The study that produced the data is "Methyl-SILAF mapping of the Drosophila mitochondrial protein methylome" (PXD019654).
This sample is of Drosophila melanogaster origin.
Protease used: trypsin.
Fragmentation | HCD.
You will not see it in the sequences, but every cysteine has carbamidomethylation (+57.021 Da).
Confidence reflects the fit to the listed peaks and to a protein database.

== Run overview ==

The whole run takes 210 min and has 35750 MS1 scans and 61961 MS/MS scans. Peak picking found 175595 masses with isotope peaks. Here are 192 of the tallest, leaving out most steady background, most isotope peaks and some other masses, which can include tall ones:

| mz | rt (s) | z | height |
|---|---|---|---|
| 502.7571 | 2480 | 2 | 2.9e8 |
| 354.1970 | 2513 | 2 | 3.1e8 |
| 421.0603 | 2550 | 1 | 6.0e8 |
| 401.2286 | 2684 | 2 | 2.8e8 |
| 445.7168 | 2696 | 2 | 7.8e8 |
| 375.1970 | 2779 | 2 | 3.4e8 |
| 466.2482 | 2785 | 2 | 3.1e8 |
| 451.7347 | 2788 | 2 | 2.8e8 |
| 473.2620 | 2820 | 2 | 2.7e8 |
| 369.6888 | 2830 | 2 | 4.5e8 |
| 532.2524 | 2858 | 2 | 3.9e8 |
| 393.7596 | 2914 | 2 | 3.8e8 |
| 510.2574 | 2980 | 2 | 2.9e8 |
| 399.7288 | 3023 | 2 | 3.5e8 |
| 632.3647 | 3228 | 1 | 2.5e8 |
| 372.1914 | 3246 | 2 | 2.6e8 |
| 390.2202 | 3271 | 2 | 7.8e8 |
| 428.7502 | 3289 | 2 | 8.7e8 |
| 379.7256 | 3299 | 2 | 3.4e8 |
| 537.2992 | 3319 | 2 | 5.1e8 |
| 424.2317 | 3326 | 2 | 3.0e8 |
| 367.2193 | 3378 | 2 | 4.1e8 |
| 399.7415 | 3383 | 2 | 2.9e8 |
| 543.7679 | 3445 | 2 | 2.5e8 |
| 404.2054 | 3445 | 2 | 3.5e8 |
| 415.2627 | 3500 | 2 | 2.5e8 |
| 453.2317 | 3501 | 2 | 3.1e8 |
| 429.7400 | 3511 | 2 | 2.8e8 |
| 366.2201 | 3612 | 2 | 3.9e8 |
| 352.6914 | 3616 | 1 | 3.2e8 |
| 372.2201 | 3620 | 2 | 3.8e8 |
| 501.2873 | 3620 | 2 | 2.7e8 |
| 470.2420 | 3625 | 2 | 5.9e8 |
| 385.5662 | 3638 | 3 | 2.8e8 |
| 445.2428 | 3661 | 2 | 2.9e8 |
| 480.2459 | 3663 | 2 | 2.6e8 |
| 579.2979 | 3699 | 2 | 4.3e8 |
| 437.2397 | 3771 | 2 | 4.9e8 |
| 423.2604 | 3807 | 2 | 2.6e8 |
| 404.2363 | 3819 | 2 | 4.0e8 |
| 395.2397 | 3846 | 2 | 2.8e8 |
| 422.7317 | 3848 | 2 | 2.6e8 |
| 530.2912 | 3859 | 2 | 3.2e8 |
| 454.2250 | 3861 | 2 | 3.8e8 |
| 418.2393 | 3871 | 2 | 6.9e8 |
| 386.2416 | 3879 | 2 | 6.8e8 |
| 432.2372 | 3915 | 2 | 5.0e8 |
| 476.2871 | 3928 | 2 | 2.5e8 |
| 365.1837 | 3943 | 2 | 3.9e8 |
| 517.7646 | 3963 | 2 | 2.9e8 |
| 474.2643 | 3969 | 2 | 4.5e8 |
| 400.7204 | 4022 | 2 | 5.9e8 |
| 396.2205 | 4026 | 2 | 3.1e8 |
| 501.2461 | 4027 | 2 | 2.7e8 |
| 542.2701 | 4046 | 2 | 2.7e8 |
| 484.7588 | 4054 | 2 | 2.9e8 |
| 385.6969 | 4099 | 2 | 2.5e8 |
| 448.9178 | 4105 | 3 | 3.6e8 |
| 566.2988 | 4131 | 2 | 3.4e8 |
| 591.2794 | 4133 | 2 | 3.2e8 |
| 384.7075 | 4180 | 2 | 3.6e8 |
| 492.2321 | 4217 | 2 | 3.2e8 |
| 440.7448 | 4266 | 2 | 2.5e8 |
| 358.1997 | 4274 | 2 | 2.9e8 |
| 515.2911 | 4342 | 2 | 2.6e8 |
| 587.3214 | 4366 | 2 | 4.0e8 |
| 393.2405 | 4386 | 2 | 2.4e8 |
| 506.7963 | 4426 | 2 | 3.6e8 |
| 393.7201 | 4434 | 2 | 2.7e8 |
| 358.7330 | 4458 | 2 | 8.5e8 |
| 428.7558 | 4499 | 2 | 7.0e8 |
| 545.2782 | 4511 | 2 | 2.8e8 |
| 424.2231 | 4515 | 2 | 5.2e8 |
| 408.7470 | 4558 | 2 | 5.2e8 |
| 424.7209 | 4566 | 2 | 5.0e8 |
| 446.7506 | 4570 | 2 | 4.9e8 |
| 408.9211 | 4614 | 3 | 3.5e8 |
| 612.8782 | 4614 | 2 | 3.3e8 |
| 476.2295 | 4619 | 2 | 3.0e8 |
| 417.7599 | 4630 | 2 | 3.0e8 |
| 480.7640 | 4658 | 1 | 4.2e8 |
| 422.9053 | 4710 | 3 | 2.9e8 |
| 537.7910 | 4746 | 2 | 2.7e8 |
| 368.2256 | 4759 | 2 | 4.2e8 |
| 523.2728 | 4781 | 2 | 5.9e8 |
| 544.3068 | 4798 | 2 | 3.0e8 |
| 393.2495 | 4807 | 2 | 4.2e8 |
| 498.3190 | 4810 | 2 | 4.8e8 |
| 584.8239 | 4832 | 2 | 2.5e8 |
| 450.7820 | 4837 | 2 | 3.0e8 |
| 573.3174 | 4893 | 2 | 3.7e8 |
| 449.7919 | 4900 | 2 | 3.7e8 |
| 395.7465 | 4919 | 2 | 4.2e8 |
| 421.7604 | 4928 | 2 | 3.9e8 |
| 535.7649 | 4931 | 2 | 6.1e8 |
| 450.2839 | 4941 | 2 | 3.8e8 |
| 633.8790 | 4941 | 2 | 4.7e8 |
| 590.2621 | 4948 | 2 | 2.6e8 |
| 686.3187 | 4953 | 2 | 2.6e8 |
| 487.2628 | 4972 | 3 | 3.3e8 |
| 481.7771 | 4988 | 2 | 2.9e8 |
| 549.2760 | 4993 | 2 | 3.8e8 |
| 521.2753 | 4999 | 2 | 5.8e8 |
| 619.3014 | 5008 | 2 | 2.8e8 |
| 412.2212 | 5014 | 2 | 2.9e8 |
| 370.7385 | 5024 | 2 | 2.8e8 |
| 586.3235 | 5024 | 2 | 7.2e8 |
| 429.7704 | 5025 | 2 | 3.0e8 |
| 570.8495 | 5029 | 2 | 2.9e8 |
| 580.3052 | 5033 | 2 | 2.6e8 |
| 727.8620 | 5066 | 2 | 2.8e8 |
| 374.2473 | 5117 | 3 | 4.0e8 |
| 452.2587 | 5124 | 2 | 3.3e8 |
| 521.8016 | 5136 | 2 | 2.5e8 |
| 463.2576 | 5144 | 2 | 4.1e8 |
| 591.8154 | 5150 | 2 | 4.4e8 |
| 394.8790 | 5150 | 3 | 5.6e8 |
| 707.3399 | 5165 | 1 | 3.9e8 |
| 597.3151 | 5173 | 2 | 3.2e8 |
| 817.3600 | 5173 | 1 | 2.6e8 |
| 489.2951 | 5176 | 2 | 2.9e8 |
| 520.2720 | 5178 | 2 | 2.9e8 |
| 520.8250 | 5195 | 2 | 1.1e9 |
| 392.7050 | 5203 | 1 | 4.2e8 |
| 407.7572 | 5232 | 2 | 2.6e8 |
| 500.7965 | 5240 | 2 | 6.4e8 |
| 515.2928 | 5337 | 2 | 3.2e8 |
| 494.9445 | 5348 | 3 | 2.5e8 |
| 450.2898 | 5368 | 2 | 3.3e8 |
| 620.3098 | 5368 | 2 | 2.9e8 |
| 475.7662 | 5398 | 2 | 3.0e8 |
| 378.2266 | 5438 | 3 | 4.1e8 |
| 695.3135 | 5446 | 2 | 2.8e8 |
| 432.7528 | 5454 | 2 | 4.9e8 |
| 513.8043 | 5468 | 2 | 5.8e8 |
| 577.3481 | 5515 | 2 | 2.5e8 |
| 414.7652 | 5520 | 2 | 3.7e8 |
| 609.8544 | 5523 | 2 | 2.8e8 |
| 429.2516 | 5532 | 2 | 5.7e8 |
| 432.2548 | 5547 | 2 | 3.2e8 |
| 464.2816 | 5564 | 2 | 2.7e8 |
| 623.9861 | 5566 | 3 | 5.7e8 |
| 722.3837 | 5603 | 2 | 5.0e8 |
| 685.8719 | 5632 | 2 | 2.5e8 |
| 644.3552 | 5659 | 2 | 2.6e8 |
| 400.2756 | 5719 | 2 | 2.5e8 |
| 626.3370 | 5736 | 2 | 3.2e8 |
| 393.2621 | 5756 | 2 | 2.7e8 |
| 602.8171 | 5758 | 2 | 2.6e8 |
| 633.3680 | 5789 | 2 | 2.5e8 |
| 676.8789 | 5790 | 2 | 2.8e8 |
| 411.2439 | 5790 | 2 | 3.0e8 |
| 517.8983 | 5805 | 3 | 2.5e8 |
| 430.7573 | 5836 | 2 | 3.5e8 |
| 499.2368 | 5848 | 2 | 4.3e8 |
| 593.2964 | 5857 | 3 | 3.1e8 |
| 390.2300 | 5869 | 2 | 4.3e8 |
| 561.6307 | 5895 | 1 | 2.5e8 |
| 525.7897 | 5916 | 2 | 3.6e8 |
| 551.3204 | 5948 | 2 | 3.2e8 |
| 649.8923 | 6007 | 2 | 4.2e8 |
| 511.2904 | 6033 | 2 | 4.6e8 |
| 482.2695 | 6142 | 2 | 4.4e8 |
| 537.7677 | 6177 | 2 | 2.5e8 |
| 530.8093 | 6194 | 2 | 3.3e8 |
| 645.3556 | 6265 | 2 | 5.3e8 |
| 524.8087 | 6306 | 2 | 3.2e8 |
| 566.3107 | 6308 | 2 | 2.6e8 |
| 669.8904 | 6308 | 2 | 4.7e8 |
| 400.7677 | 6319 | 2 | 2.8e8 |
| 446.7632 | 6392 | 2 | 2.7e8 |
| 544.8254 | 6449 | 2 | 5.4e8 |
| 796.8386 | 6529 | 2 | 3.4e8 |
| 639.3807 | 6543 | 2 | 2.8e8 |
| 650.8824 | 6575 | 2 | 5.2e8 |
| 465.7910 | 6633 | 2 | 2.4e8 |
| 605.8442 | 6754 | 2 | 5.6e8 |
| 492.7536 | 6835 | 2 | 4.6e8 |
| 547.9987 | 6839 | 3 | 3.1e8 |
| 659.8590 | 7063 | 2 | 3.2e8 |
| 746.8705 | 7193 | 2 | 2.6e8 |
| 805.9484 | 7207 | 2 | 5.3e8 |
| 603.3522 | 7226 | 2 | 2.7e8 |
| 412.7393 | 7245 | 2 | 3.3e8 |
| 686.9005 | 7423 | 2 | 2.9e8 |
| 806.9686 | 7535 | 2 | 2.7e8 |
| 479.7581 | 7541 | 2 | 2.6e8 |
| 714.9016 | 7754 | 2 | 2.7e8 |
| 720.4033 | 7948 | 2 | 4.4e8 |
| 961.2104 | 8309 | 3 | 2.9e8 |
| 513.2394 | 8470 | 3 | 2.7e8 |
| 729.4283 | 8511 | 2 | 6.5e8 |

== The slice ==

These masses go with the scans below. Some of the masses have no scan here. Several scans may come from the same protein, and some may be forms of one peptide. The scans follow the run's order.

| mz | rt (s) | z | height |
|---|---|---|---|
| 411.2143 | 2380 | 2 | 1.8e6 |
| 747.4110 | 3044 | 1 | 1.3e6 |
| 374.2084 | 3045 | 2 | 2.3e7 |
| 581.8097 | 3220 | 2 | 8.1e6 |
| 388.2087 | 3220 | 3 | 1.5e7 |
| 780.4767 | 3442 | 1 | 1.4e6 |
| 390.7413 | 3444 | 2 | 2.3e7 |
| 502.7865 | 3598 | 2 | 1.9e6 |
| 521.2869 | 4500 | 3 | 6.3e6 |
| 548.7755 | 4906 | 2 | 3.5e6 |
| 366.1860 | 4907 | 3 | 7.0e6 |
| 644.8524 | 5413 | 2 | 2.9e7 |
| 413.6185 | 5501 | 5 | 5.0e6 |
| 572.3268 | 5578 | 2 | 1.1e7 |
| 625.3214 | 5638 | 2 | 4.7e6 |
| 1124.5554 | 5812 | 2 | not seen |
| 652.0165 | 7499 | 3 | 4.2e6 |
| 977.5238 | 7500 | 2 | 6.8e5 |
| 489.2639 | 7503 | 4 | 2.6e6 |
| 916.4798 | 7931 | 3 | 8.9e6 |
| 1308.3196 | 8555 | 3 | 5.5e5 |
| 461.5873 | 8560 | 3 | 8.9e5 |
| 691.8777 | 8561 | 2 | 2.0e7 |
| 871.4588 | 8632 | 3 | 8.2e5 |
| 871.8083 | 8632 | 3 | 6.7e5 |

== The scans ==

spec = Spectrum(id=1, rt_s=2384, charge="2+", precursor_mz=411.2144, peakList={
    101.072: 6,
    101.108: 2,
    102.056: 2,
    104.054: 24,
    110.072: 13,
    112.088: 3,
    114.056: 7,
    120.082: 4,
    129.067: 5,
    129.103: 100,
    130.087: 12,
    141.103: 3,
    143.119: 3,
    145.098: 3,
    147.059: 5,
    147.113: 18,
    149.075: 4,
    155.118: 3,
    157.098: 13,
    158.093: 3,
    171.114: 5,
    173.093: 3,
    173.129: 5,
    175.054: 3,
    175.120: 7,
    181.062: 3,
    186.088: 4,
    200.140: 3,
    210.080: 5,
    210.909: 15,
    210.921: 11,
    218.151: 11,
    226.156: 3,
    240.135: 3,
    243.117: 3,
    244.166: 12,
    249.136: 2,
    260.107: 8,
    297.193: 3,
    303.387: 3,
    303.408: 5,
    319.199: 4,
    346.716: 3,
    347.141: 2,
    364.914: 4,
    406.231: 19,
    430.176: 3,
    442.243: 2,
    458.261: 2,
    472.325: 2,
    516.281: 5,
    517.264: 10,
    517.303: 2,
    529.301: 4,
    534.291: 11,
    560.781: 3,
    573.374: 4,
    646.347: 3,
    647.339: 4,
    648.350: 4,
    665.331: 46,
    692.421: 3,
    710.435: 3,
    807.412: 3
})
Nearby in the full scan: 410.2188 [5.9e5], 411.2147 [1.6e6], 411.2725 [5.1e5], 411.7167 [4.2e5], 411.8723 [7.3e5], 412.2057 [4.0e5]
Interpretation: GVMQSTAK
Match confidence: 99%
From: AFG3 like matrix AAA peptidase subunit 2, isoform A (Afg3l2, Q8T4G5)
Peak labels:
ion	m/z
imm Q	101.072
imm K	101.108
imm M	104.054
a(2)	129.103
y(1)-NH3	130.087
internal TA-CO	145.098
y(1)	147.113
b(2)	157.098
internal TA	173.093
y(2)-H2O	200.140
y(2)	218.151
internal MQ	260.107
y(3)	319.199
internal MQS	347.141
y(4)	406.231
y(5)-H2O	516.281
y(5)-NH3	517.264
y(5)	534.291
y(6)	665.331

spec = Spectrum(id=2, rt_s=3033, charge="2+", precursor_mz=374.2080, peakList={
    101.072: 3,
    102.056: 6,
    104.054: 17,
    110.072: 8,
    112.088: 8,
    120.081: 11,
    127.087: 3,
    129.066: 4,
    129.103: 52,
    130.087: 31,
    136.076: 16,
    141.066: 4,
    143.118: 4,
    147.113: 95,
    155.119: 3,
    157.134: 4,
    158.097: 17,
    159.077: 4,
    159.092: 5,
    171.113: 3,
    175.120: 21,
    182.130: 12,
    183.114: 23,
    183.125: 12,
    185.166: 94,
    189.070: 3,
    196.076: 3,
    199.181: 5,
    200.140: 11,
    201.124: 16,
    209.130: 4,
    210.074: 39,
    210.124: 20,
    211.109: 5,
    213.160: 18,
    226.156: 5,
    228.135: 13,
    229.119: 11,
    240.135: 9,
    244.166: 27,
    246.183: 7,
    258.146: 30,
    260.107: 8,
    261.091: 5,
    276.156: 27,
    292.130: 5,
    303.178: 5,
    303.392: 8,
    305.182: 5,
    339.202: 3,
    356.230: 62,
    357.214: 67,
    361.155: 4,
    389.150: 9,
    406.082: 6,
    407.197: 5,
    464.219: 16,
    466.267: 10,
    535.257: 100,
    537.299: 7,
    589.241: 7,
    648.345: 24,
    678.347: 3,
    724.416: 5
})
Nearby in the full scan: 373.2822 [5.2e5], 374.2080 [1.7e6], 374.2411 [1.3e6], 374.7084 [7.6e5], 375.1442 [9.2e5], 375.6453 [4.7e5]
Interpretation: VIAGMEK
Match confidence: 99%
From: AFG3 like matrix AAA peptidase subunit 2, isoform A (Afg3l2, Q8T4G5)
Peak labels:
ion	m/z
internal AG-CO	101.072
imm E	102.056
imm M	104.054
internal AG	129.066
y(1)-H2O	129.103
y(1)-NH3	130.087
y(1)	147.113
a(2)	185.166
internal GM	189.070
b(2)	213.160
y(2)-H2O	258.146
internal AGM	260.107
internal ME	261.091
y(2)	276.156
internal AGME	389.150
y(3)	407.197
y(4)	464.219
y(5)	535.257
y(6)	648.345

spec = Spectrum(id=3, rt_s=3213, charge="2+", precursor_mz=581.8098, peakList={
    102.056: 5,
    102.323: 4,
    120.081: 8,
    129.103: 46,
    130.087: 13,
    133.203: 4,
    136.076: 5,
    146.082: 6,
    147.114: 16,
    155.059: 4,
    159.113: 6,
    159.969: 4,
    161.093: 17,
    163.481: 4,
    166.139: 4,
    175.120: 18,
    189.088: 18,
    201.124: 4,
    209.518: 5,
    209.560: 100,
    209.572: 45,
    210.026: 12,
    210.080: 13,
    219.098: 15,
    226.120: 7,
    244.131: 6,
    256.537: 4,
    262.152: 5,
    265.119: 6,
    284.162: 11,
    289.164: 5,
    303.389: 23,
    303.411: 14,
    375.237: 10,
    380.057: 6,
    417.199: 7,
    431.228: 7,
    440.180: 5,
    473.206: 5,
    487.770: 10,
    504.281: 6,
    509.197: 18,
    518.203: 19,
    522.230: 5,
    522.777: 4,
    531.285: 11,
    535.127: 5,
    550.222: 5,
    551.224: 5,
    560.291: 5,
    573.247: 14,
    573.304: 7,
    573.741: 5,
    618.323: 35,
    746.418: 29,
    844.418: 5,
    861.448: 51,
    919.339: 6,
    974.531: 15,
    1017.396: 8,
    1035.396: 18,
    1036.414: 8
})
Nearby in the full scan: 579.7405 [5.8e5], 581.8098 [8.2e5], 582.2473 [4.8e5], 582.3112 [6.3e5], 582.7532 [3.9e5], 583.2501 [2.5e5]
Interpretation: TSLDKNELSR
Match confidence: 99%
From: AFG3 like matrix AAA peptidase subunit 2, isoform A (Afg3l2, Q8T4G5)
Peak labels:
ion	m/z
imm E	102.056
a(2)	161.093
y(1)	175.120
b(2)	189.088
y(2)	262.152
b(3)-H2O	284.162
y(3)	375.237
b(4)	417.199
y(7) 2+	431.228
y(8) 2+	487.770
y(4)	504.281
y(9)-NH3 2+	522.777
y(9) 2+	531.285
y(5)	618.323
y(6)	746.418
y(7)-NH3	844.418
y(7)	861.448
y(8)	974.531

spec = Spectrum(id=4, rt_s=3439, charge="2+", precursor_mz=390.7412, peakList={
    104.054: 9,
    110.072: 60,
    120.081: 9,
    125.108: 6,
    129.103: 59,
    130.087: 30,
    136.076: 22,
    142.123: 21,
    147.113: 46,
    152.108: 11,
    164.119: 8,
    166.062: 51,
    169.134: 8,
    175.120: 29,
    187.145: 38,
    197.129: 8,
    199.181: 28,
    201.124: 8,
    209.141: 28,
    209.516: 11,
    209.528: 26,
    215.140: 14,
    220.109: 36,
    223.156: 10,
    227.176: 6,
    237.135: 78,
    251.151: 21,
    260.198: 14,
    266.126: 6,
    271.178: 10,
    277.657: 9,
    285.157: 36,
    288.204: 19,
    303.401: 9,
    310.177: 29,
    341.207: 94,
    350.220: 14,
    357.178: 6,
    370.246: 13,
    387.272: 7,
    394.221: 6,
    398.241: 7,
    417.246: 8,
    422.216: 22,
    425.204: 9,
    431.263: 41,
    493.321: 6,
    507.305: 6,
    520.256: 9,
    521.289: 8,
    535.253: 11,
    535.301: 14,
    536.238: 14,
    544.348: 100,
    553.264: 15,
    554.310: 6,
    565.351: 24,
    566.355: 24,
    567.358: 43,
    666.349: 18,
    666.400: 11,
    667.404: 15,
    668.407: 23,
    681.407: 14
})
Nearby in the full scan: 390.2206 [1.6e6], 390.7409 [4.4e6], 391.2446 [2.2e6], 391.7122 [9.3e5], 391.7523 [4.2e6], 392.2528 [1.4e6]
Interpretation: VHLGNLK
Match confidence: 95%
From: AFG3 like matrix AAA peptidase subunit 2, isoform A (Afg3l2, Q8T4G5)
Peak labels:
ion	m/z
imm H	110.072
y(1)-H2O	129.103
y(1)-NH3	130.087
y(1)	147.113
a(2)	209.141
b(2)	237.135
y(2)	260.198
internal LGN	285.157
y(6) 2+	341.207
b(3)	350.220
internal LGNL	398.241
internal HLGN	422.216
y(4)	431.263
b(5)	521.289
y(5)	544.348
y(6)	681.407

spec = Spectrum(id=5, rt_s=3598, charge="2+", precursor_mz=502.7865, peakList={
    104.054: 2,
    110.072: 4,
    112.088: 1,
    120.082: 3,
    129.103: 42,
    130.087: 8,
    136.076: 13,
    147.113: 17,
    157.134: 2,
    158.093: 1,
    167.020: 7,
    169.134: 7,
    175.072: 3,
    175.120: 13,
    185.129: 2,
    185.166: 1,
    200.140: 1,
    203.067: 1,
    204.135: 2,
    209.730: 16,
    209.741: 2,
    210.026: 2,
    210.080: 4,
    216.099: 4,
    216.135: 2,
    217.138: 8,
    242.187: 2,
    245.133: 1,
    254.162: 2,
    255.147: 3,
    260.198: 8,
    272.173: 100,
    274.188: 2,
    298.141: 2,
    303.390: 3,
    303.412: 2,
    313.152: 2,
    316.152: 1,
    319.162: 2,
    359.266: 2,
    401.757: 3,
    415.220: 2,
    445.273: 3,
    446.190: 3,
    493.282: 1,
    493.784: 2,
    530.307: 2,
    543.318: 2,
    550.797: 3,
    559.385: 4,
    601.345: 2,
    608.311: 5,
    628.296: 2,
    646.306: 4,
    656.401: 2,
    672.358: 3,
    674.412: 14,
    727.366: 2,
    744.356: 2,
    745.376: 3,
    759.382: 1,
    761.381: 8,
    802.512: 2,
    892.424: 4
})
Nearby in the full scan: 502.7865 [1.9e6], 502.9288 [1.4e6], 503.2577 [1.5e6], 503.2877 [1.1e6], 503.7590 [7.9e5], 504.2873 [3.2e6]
Interpretation: DSKDSIVLK
Match confidence: 99%
From: AFG3 like matrix AAA peptidase subunit 2, isoform A (Afg3l2, Q8T4G5)
Peak labels:
ion	m/z
y(1)-H2O	129.103
y(1)-NH3	130.087
y(1)	147.113
a(2)	175.072
b(2)	203.067
y(2)-H2O	242.187
y(2)	260.198
internal DSI-H2O	298.141
b(3)-H2O	313.152
internal DSI	316.152
y(3)	359.266
y(7) 2+	401.757
internal DSIV	415.220
y(8) 2+	445.273
b(4)	446.190
p-H2O 2+	493.784
y(5)	559.385
b(6)-H2O	628.296
b(6)	646.306
y(6)-H2O	656.401
y(6)	674.412
b(7)-H2O	727.366
b(7)	745.376
y(7)	802.512

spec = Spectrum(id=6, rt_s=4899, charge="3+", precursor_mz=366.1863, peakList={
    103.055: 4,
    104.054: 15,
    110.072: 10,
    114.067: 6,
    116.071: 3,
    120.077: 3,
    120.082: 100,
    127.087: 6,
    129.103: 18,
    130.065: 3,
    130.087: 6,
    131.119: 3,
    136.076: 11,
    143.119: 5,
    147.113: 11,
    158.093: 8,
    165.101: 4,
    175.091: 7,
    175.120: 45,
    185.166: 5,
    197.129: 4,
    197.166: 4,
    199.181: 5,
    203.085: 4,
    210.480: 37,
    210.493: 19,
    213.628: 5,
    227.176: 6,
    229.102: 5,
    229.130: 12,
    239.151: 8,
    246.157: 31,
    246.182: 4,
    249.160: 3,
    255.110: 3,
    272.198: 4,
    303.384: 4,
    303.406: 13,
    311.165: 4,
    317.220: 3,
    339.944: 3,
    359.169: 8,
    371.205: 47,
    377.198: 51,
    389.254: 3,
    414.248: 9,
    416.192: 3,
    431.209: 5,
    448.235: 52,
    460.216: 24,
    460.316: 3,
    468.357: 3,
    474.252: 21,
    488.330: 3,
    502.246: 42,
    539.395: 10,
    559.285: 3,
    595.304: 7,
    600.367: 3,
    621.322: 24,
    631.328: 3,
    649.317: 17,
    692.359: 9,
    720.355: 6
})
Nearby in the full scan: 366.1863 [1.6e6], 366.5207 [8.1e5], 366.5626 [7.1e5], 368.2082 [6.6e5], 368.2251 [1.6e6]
Interpretation: VRDMFAMAR
Match confidence: 99%
From: AFG3 like matrix AAA peptidase subunit 2, isoform A (Afg3l2, Q8T4G5)
Peak labels:
ion	m/z
imm M	104.054
imm F	120.082
y(1)-NH3	158.093
internal AM-CO	175.091
y(1)	175.120
internal AM	203.085
y(2)-NH3	229.130
b(2)-NH3	239.151
y(2)	246.157
b(3)	371.205
y(3)	377.198
y(4)-NH3	431.209
y(4)	448.235
a(4)	474.252
b(4)	502.246
y(5)	595.304
a(5)	621.322
b(5)	649.317
a(6)	692.359
b(6)	720.355

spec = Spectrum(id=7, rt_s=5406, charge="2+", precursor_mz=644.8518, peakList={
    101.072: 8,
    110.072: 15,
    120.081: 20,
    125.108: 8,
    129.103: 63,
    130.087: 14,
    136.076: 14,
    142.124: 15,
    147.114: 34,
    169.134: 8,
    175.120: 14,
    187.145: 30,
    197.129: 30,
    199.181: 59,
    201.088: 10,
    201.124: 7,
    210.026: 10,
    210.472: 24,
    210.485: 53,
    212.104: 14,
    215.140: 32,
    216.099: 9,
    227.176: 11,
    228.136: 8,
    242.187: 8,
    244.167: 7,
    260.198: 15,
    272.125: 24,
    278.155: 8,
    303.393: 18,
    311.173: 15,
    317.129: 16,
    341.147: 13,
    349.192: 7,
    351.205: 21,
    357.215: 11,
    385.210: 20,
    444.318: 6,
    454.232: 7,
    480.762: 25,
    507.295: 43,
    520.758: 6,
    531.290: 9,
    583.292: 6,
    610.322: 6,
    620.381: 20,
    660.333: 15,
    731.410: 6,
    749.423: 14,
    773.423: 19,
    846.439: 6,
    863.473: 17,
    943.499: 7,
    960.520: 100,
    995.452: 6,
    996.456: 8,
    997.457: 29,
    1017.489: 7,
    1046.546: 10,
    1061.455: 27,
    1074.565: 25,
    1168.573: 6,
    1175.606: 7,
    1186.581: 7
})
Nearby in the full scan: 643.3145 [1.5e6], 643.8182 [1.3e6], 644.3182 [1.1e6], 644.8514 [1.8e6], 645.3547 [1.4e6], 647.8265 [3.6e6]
Interpretation: LTNPNEIGVGFK
Match confidence: 99%
From: AFG3 like matrix AAA peptidase subunit 2, isoform A (Afg3l2, Q8T4G5)
Peak labels:
ion	m/z
imm F	120.081
y(1)-H2O	129.103
y(1)-NH3	130.087
y(1)	147.114
a(2)	187.145
b(2)-H2O	197.129
internal NP	212.104
b(2)	215.140
internal TN	216.099
b(3)-H2O	311.173
internal PNE	341.147
y(3)	351.205
internal PNEI	454.232
y(9) 2+	480.762
y(5)	507.295
internal PNEIGV	610.322
y(6)	620.381
y(7)-H2O	731.410
y(7)	749.423
y(8)-NH3	846.439
y(8)	863.473
y(9)-NH3	943.499
y(9)	960.520
y(10)	1074.565
y(11)	1175.606

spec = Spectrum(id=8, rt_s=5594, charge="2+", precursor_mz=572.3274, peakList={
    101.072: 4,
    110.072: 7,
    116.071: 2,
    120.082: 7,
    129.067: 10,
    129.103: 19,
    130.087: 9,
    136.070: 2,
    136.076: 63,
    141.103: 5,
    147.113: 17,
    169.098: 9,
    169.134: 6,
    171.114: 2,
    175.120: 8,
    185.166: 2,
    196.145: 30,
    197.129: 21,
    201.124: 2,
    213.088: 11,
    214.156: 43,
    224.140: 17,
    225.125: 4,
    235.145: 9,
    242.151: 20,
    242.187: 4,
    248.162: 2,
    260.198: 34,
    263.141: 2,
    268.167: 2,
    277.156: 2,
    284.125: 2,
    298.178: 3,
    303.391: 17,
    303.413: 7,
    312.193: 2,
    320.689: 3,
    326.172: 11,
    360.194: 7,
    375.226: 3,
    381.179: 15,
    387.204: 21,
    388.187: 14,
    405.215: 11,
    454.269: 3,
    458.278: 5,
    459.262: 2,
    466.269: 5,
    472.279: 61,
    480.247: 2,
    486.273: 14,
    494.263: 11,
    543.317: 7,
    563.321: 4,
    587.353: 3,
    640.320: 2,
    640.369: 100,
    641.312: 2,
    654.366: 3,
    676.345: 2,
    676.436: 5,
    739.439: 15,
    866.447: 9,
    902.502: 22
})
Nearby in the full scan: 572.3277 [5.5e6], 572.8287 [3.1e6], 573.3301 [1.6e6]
Interpretation: QIYVPAPDIK
Match confidence: 99%
From: AFG3 like matrix AAA peptidase subunit 2, isoform A (Afg3l2, Q8T4G5)
Peak labels:
ion	m/z
a(1)	101.072
y(1)-H2O	129.103
y(1)-NH3	130.087
imm Y	136.076
internal PA-CO	141.103
y(1)	147.113
internal PA	169.098
internal VP-CO	169.134
internal VP	197.129
internal PD	213.088
a(2)	214.156
b(2)-H2O	224.140
b(2)-NH3	225.125
internal YV-CO	235.145
b(2)	242.151
y(2)-H2O	242.187
y(2)	260.198
internal YV	263.141
internal VPA	268.167
internal IY	277.156
internal APD	284.125
y(6) 2+	320.689
internal PDI	326.172
internal YVP	360.194
y(3)	375.226
internal PAPD	381.179
b(3)-H2O	387.204
b(3)-NH3	388.187
b(3)	405.215
y(4)-H2O	454.269
y(4)	472.279
b(4)-H2O	486.273
internal PAPDI	494.263
y(5)	543.317
p-H2O 2+	563.321
y(6)	640.369
b(6)-H2O	654.366
y(7)	739.439
b(8)-H2O	866.447
y(8)	902.502

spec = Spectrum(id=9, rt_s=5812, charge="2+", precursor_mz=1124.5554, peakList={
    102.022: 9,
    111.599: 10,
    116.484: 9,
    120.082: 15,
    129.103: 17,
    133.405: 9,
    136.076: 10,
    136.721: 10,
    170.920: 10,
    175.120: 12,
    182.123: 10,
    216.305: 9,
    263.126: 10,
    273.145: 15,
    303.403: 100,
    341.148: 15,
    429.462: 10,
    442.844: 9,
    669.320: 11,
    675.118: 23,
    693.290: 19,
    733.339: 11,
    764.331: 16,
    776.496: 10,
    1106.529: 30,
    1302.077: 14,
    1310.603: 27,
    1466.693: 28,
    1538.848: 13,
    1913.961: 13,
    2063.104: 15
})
Against scan 7, the neutral mass is about 959.41 Da heavier. Moved by the same mass: that scan's y(1) to 1106.529 (y(10) here), y(3) to 1310.603 (y(12) here), y(5) to 1466.693 (y(14) here).
Interpretation: LTNPNEIGVGFKDVAGCEEAK
Match confidence: 90%
From: AFG3 like matrix AAA peptidase subunit 2, isoform A (Afg3l2, Q8T4G5)
Peak labels:
ion	m/z
imm F	120.082
y(1)-H2O	129.103
internal PNE	341.148
b(6)	669.320
y(6)	693.290
y(7)	764.331
y(10)	1106.529
y(12)	1310.603
y(14)	1466.693

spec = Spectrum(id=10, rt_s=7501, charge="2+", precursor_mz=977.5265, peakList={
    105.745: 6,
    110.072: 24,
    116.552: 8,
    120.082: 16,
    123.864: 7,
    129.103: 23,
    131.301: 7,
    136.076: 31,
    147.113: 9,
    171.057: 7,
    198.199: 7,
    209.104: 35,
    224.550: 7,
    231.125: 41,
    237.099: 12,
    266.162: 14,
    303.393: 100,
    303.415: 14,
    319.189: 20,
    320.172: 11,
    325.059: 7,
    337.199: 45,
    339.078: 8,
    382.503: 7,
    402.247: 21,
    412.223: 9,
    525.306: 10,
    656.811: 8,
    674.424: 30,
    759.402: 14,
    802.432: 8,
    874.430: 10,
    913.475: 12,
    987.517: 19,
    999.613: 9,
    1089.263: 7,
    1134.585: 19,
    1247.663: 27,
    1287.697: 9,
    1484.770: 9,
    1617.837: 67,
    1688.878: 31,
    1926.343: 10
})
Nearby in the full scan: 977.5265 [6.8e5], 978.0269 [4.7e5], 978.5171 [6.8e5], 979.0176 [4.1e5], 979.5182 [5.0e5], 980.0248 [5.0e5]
Interpretation: KHAPCILFIDEIDAVGR
Match confidence: 90%
From: AFG3 like matrix AAA peptidase subunit 2, isoform A (Afg3l2, Q8T4G5)
Peak labels:
ion	m/z
imm H	110.072
imm F	120.082
internal HA	209.104
b(2)	266.162
b(3)-H2O	319.189
b(3)-NH3	320.172
b(3)	337.199
y(4)	402.247
y(7)	759.402
y(8)	874.430
y(16) 2+	913.475
y(9)	987.517
y(10)	1134.585
y(11)	1247.663
y(14)	1617.837
y(15)	1688.878

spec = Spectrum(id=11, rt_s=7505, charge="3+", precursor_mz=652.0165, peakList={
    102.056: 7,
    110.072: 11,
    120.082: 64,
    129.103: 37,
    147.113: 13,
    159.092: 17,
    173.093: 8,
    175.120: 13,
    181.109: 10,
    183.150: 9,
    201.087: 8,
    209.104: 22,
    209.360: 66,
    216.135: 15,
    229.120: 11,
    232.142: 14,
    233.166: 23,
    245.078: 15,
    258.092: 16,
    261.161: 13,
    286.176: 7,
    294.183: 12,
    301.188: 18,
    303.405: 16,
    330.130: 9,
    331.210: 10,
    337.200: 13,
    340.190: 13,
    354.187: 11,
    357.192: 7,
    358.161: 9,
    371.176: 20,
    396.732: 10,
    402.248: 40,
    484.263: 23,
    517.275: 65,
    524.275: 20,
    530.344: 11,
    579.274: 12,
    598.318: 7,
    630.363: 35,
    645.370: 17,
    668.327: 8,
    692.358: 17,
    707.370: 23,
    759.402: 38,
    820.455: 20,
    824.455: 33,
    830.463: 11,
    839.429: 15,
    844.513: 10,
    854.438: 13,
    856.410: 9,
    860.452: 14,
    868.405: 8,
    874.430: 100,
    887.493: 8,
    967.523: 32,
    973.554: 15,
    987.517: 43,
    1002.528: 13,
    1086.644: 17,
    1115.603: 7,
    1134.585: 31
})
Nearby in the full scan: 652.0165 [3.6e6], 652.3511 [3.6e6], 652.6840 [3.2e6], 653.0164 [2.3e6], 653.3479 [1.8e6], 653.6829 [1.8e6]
The same neutral mass as scan 10, in a different charge state and at about the same time. Shared peaks include scan 10's b(3), y(4), y(7), y(8), y(9) and y(10).
Interpretation: KHAPCILFIDEIDAVGR
Match confidence: 99%
From: AFG3 like matrix AAA peptidase subunit 2, isoform A (Afg3l2, Q8T4G5)
Peak labels:
ion	m/z
imm E	102.056
imm H	110.072
imm F	120.082
y(1)	175.120
internal HA-CO	181.109
internal HA	209.104
internal ID	229.120
y(2)	232.142
internal LF-CO	233.166
internal DE	245.078
internal PC	258.092
internal LF	261.161
y(3)	331.210
b(3)	337.200
b(6) 2+	354.187
internal IDE	358.161
internal PCI	371.176
y(4)	402.248
b(8) 2+	484.263
y(5)	517.275
b(10) 2+	598.318
y(6)	630.363
b(6)	707.370
y(7)	759.402
b(7)	820.455
y(8)	874.430
b(8)	967.523
y(9)	987.517
y(10)	1134.585

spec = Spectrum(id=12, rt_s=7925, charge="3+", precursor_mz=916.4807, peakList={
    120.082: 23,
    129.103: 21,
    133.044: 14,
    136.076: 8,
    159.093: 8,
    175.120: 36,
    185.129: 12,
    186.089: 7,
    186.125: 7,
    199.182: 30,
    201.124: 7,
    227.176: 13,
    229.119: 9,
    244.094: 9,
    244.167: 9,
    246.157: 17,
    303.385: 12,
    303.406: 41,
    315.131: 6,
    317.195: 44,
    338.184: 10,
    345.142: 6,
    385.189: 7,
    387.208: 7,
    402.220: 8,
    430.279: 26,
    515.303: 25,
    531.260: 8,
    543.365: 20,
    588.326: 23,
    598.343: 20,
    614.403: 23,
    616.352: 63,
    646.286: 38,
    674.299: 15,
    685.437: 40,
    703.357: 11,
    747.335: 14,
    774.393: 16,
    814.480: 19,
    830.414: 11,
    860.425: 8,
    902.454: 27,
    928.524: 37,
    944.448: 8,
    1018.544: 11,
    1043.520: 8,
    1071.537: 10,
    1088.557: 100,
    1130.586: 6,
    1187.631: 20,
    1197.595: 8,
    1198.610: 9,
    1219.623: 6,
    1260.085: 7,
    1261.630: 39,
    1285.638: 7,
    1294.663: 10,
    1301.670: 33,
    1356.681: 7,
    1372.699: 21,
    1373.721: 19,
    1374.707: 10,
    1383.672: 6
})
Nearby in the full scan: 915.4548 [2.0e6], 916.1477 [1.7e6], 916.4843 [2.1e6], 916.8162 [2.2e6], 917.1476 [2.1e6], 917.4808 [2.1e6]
Interpretation: KMAALTPGFTGADIANVCNEAALIAAR as its M+1 isotope
Match confidence: 99%
From: AFG3 like matrix AAA peptidase subunit 2, isoform A (Afg3l2, Q8T4G5)
Peak labels:
ion	m/z
imm F	120.082
imm C(cam)	133.044
y(1)	175.120
internal AL	185.129
internal AN	186.089
internal LI-CO	199.182
internal DI-CO	201.124
internal LI	227.176
internal DI	229.119
internal NE	244.094
y(2)	246.157
internal NEA	315.131
y(3)	317.195
internal TGAD	345.142
b(4)-NH3	385.189
internal MAAL	387.208
b(4)	402.220
y(4)	430.279
b(5)	515.303
internal PGFTGA	531.260
y(5)	543.365
b(6)-H2O	598.343
y(6)	614.403
b(6)	616.352
y(7)	685.437
y(8)	814.480
y(9)	928.524
b(10)	1018.544
y(10)-NH3	1071.537
y(10)	1088.557
y(11)	1187.631
b(13)	1261.630
y(12)	1301.670
y(13)	1372.699
b(14)	1374.707

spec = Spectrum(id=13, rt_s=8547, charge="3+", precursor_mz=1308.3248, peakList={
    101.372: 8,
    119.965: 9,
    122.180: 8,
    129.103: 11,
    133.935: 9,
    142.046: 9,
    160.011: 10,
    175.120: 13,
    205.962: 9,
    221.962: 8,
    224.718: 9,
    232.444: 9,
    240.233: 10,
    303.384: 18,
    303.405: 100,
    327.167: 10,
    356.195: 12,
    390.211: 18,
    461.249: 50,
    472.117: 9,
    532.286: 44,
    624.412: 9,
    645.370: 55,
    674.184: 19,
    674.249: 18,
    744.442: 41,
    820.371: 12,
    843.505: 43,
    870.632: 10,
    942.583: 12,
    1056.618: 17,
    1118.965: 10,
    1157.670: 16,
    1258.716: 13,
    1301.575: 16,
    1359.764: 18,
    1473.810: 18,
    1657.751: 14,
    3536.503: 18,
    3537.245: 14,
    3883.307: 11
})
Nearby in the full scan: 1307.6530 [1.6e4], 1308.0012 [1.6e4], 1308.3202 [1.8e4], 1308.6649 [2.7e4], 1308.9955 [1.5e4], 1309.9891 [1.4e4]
Interpretation: TFGGHSEQENTLN[Deamidated]QLLVEMDGFNTTTNVVVLAATNR as its M+1 isotope
Match confidence: 50%
Alternatives: TFGGHSEQENTLNQ[Deamidated]LLVEMDGFNTTTNVVVLAATNR as its M+1 isotope, probability 15%; TFGGHSEQENTLNQLLVEMDGFNTTTNVVVLAATNR as its M+2 isotope, probability 15%
Either deamidation, or the instrument picked a heavier isotope.
From: AFG3 like matrix AAA peptidase subunit 2, isoform A (Afg3l2, Q8T4G5)
Peak labels, assuming the first:
ion	m/z
y(1)	175.120
y(3)	390.211
y(4)	461.249
y(5)	532.286
y(6)	645.370
y(7)	744.442
b(15)-H2O 2+	820.371
y(8)	843.505
y(9)	942.583
y(10)	1056.618
y(11)	1157.670
y(12)	1258.716
b(12)	1301.575
y(13)	1359.764
y(14)	1473.810
b(15)	1657.751

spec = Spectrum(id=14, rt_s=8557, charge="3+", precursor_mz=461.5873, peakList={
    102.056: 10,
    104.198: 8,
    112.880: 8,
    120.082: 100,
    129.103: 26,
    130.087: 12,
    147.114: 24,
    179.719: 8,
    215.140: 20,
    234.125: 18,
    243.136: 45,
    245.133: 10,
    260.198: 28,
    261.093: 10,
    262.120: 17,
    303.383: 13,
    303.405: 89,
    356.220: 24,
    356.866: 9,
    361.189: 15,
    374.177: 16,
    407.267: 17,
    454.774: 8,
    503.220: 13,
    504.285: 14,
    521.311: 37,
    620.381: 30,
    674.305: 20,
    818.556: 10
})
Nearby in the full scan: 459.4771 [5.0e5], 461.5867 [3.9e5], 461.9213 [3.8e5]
Interpretation: IEIMEFVNFLK
Match confidence: 99%
From: AFG3 like matrix AAA peptidase subunit 2, isoform A (Afg3l2, Q8T4G5)
Peak labels:
ion	m/z
imm E	102.056
imm F	120.082
y(1)-H2O	129.103
y(1)-NH3	130.087
y(1)	147.114
a(2)	215.140
internal NF-CO	234.125
b(2)	243.136
internal IM	245.133
y(2)	260.198
internal ME	261.093
internal NF	262.120
b(3)	356.220
internal FVN	361.189
internal EIM	374.177
y(3)	407.267
internal EIME	503.220
y(4)-NH3	504.285
y(4)	521.311
y(5)	620.381

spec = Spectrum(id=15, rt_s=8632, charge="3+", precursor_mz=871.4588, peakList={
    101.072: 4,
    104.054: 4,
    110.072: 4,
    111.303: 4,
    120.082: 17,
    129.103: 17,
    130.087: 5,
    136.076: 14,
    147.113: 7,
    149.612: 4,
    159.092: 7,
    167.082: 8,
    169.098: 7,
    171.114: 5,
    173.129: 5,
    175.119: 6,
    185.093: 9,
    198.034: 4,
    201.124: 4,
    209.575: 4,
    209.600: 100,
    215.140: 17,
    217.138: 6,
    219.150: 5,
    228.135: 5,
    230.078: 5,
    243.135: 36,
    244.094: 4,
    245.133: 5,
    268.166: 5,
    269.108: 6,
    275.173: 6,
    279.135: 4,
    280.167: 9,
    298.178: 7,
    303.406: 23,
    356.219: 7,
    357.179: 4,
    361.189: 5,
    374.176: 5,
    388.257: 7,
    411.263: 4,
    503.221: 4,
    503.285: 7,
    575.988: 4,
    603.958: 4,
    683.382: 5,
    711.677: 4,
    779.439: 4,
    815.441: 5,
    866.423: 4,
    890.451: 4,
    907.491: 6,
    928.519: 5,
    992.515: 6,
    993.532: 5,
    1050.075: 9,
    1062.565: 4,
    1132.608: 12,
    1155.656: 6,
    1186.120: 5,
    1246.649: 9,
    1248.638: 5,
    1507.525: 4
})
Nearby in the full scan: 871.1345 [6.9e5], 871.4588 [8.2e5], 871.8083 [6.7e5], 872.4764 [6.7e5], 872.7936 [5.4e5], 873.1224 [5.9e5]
Interpretation: IEIMEFVN[Deamidated]FLKNPQQYIDLGAK as its M+1 isotope
Match confidence: 55%
Alternatives: IEIMEFVNFLKNPQQYIDLGAK as its M+2 isotope, probability 30%
Either deamidation, or the instrument picked a heavier isotope.
From: AFG3 like matrix AAA peptidase subunit 2, isoform A (Afg3l2, Q8T4G5)
Peak labels, assuming the first:
ion	m/z
imm Q	101.072
imm M	104.054
imm F	120.082
y(1)-H2O	129.103
y(1)-NH3	130.087
imm Y	136.076
y(1)	147.113
y(2)-NH3	201.124
a(2)	215.140
b(2)	243.135
y(3)	275.173
b(3)	356.219
internal DLGA	357.179
internal EIM	374.176
y(4)	388.257
internal EIME	503.221
y(5)	503.285
y(7)	779.439
y(8)	907.491
y(10)	1132.608
y(11)	1246.649

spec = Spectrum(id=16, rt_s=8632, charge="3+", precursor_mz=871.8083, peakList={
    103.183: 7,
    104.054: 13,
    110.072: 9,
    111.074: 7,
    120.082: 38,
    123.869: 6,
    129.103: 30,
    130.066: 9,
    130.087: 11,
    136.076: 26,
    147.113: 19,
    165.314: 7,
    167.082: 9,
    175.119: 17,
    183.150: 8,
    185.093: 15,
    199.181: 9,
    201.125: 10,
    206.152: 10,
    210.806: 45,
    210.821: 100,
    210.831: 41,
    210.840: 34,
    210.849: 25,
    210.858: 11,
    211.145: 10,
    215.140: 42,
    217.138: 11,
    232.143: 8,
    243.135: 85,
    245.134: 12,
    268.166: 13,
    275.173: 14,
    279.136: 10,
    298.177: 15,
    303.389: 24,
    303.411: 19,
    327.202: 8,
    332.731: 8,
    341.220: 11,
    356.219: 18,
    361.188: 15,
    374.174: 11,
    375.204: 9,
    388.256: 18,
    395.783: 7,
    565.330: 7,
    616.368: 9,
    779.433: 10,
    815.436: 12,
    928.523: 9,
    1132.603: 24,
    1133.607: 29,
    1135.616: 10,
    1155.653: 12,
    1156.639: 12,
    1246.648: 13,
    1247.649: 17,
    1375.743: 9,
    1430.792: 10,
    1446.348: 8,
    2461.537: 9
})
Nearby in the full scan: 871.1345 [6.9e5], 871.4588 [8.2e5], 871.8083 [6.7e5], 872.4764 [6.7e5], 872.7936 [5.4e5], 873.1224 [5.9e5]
Interpretation: IEIMEFVNFLKNPQQYIDLGAK as its M+3 isotope
Match confidence: 80%
From: AFG3 like matrix AAA peptidase subunit 2, isoform A (Afg3l2, Q8T4G5), if the peptide is right
Peak labels:
ion	m/z
imm M	104.054
imm F	120.082
y(1)-H2O	129.103
y(1)-NH3	130.087
imm Y	136.076
y(1)	147.113
y(2)-NH3	201.125
a(2)	215.140
b(2)	243.135
y(3)	275.173
b(3)	356.219
internal FVN	361.188
internal EIM	374.174
internal NFL	375.204
y(4)	388.256
y(6)	616.368
y(7)	779.433
y(10)	1132.603
y(10) M+1	1133.607
y(11)	1246.648
y(11) M+1	1247.649

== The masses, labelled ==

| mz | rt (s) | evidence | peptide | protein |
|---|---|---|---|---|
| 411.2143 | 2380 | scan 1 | GVMQSTAK | Afg3l2 |
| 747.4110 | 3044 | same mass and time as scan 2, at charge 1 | VIAGMEK | Afg3l2 |
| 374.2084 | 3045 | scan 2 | VIAGMEK | Afg3l2 |
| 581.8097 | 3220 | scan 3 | TSLDKNELSR | Afg3l2 |
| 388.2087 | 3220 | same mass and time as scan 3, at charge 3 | TSLDKNELSR | Afg3l2 |
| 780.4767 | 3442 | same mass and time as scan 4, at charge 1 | VHLGNLK | Afg3l2 |
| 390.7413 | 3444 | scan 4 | VHLGNLK | Afg3l2 |
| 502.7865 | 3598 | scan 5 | DSKDSIVLK | Afg3l2 |
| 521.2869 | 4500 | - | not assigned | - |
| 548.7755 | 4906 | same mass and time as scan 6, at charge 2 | VRDMFAMAR | Afg3l2 |
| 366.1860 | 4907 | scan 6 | VRDMFAMAR | Afg3l2 |
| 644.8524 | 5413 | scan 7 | LTNPNEIGVGFK | Afg3l2 |
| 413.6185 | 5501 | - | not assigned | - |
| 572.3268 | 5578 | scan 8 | QIYVPAPDIK | Afg3l2 |
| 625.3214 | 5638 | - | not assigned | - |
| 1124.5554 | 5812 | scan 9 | LTNPNEIGVGFKDVAGCEEAK | Afg3l2 |
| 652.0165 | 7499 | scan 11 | KHAPCILFIDEIDAVGR | Afg3l2 |
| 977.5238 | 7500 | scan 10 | KHAPCILFIDEIDAVGR | Afg3l2 |
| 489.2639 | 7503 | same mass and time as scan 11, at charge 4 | KHAPCILFIDEIDAVGR | Afg3l2 |
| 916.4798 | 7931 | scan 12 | KMAALTPGFTGADIANVCNEAALIAAR as its M+1 isotope | Afg3l2 |
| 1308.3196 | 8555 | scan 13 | TFGGHSEQENTLN[Deamidated]QLLVEMDGFNTTTNVVVLAATNR as its M+1 isotope (uncertain) | Afg3l2 |
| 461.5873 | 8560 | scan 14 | IEIMEFVNFLK | Afg3l2 |
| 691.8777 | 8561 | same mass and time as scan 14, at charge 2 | IEIMEFVNFLK | Afg3l2 |
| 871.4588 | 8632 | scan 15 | IEIMEFVN[Deamidated]FLKNPQQYIDLGAK as its M+1 isotope (uncertain) | Afg3l2 |
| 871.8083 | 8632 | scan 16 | IEIMEFVNFLKNPQQYIDLGAK as its M+3 isotope (uncertain) | Afg3l2, if the peptide is right |

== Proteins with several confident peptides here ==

- Scans 1, 2, 3, 4, 5, 6, 7, 8, 9, 10, 11, 12, 13, 14 and 15: 14 peptides of AFG3 like matrix AAA peptidase subunit 2, isoform A (Afg3l2, Q8T4G5). These scans cover residues 309-359, 409-434, 440-475, 492-501, 509-561 and 570-576 of its 826 residues. Scan 16 may belong here too.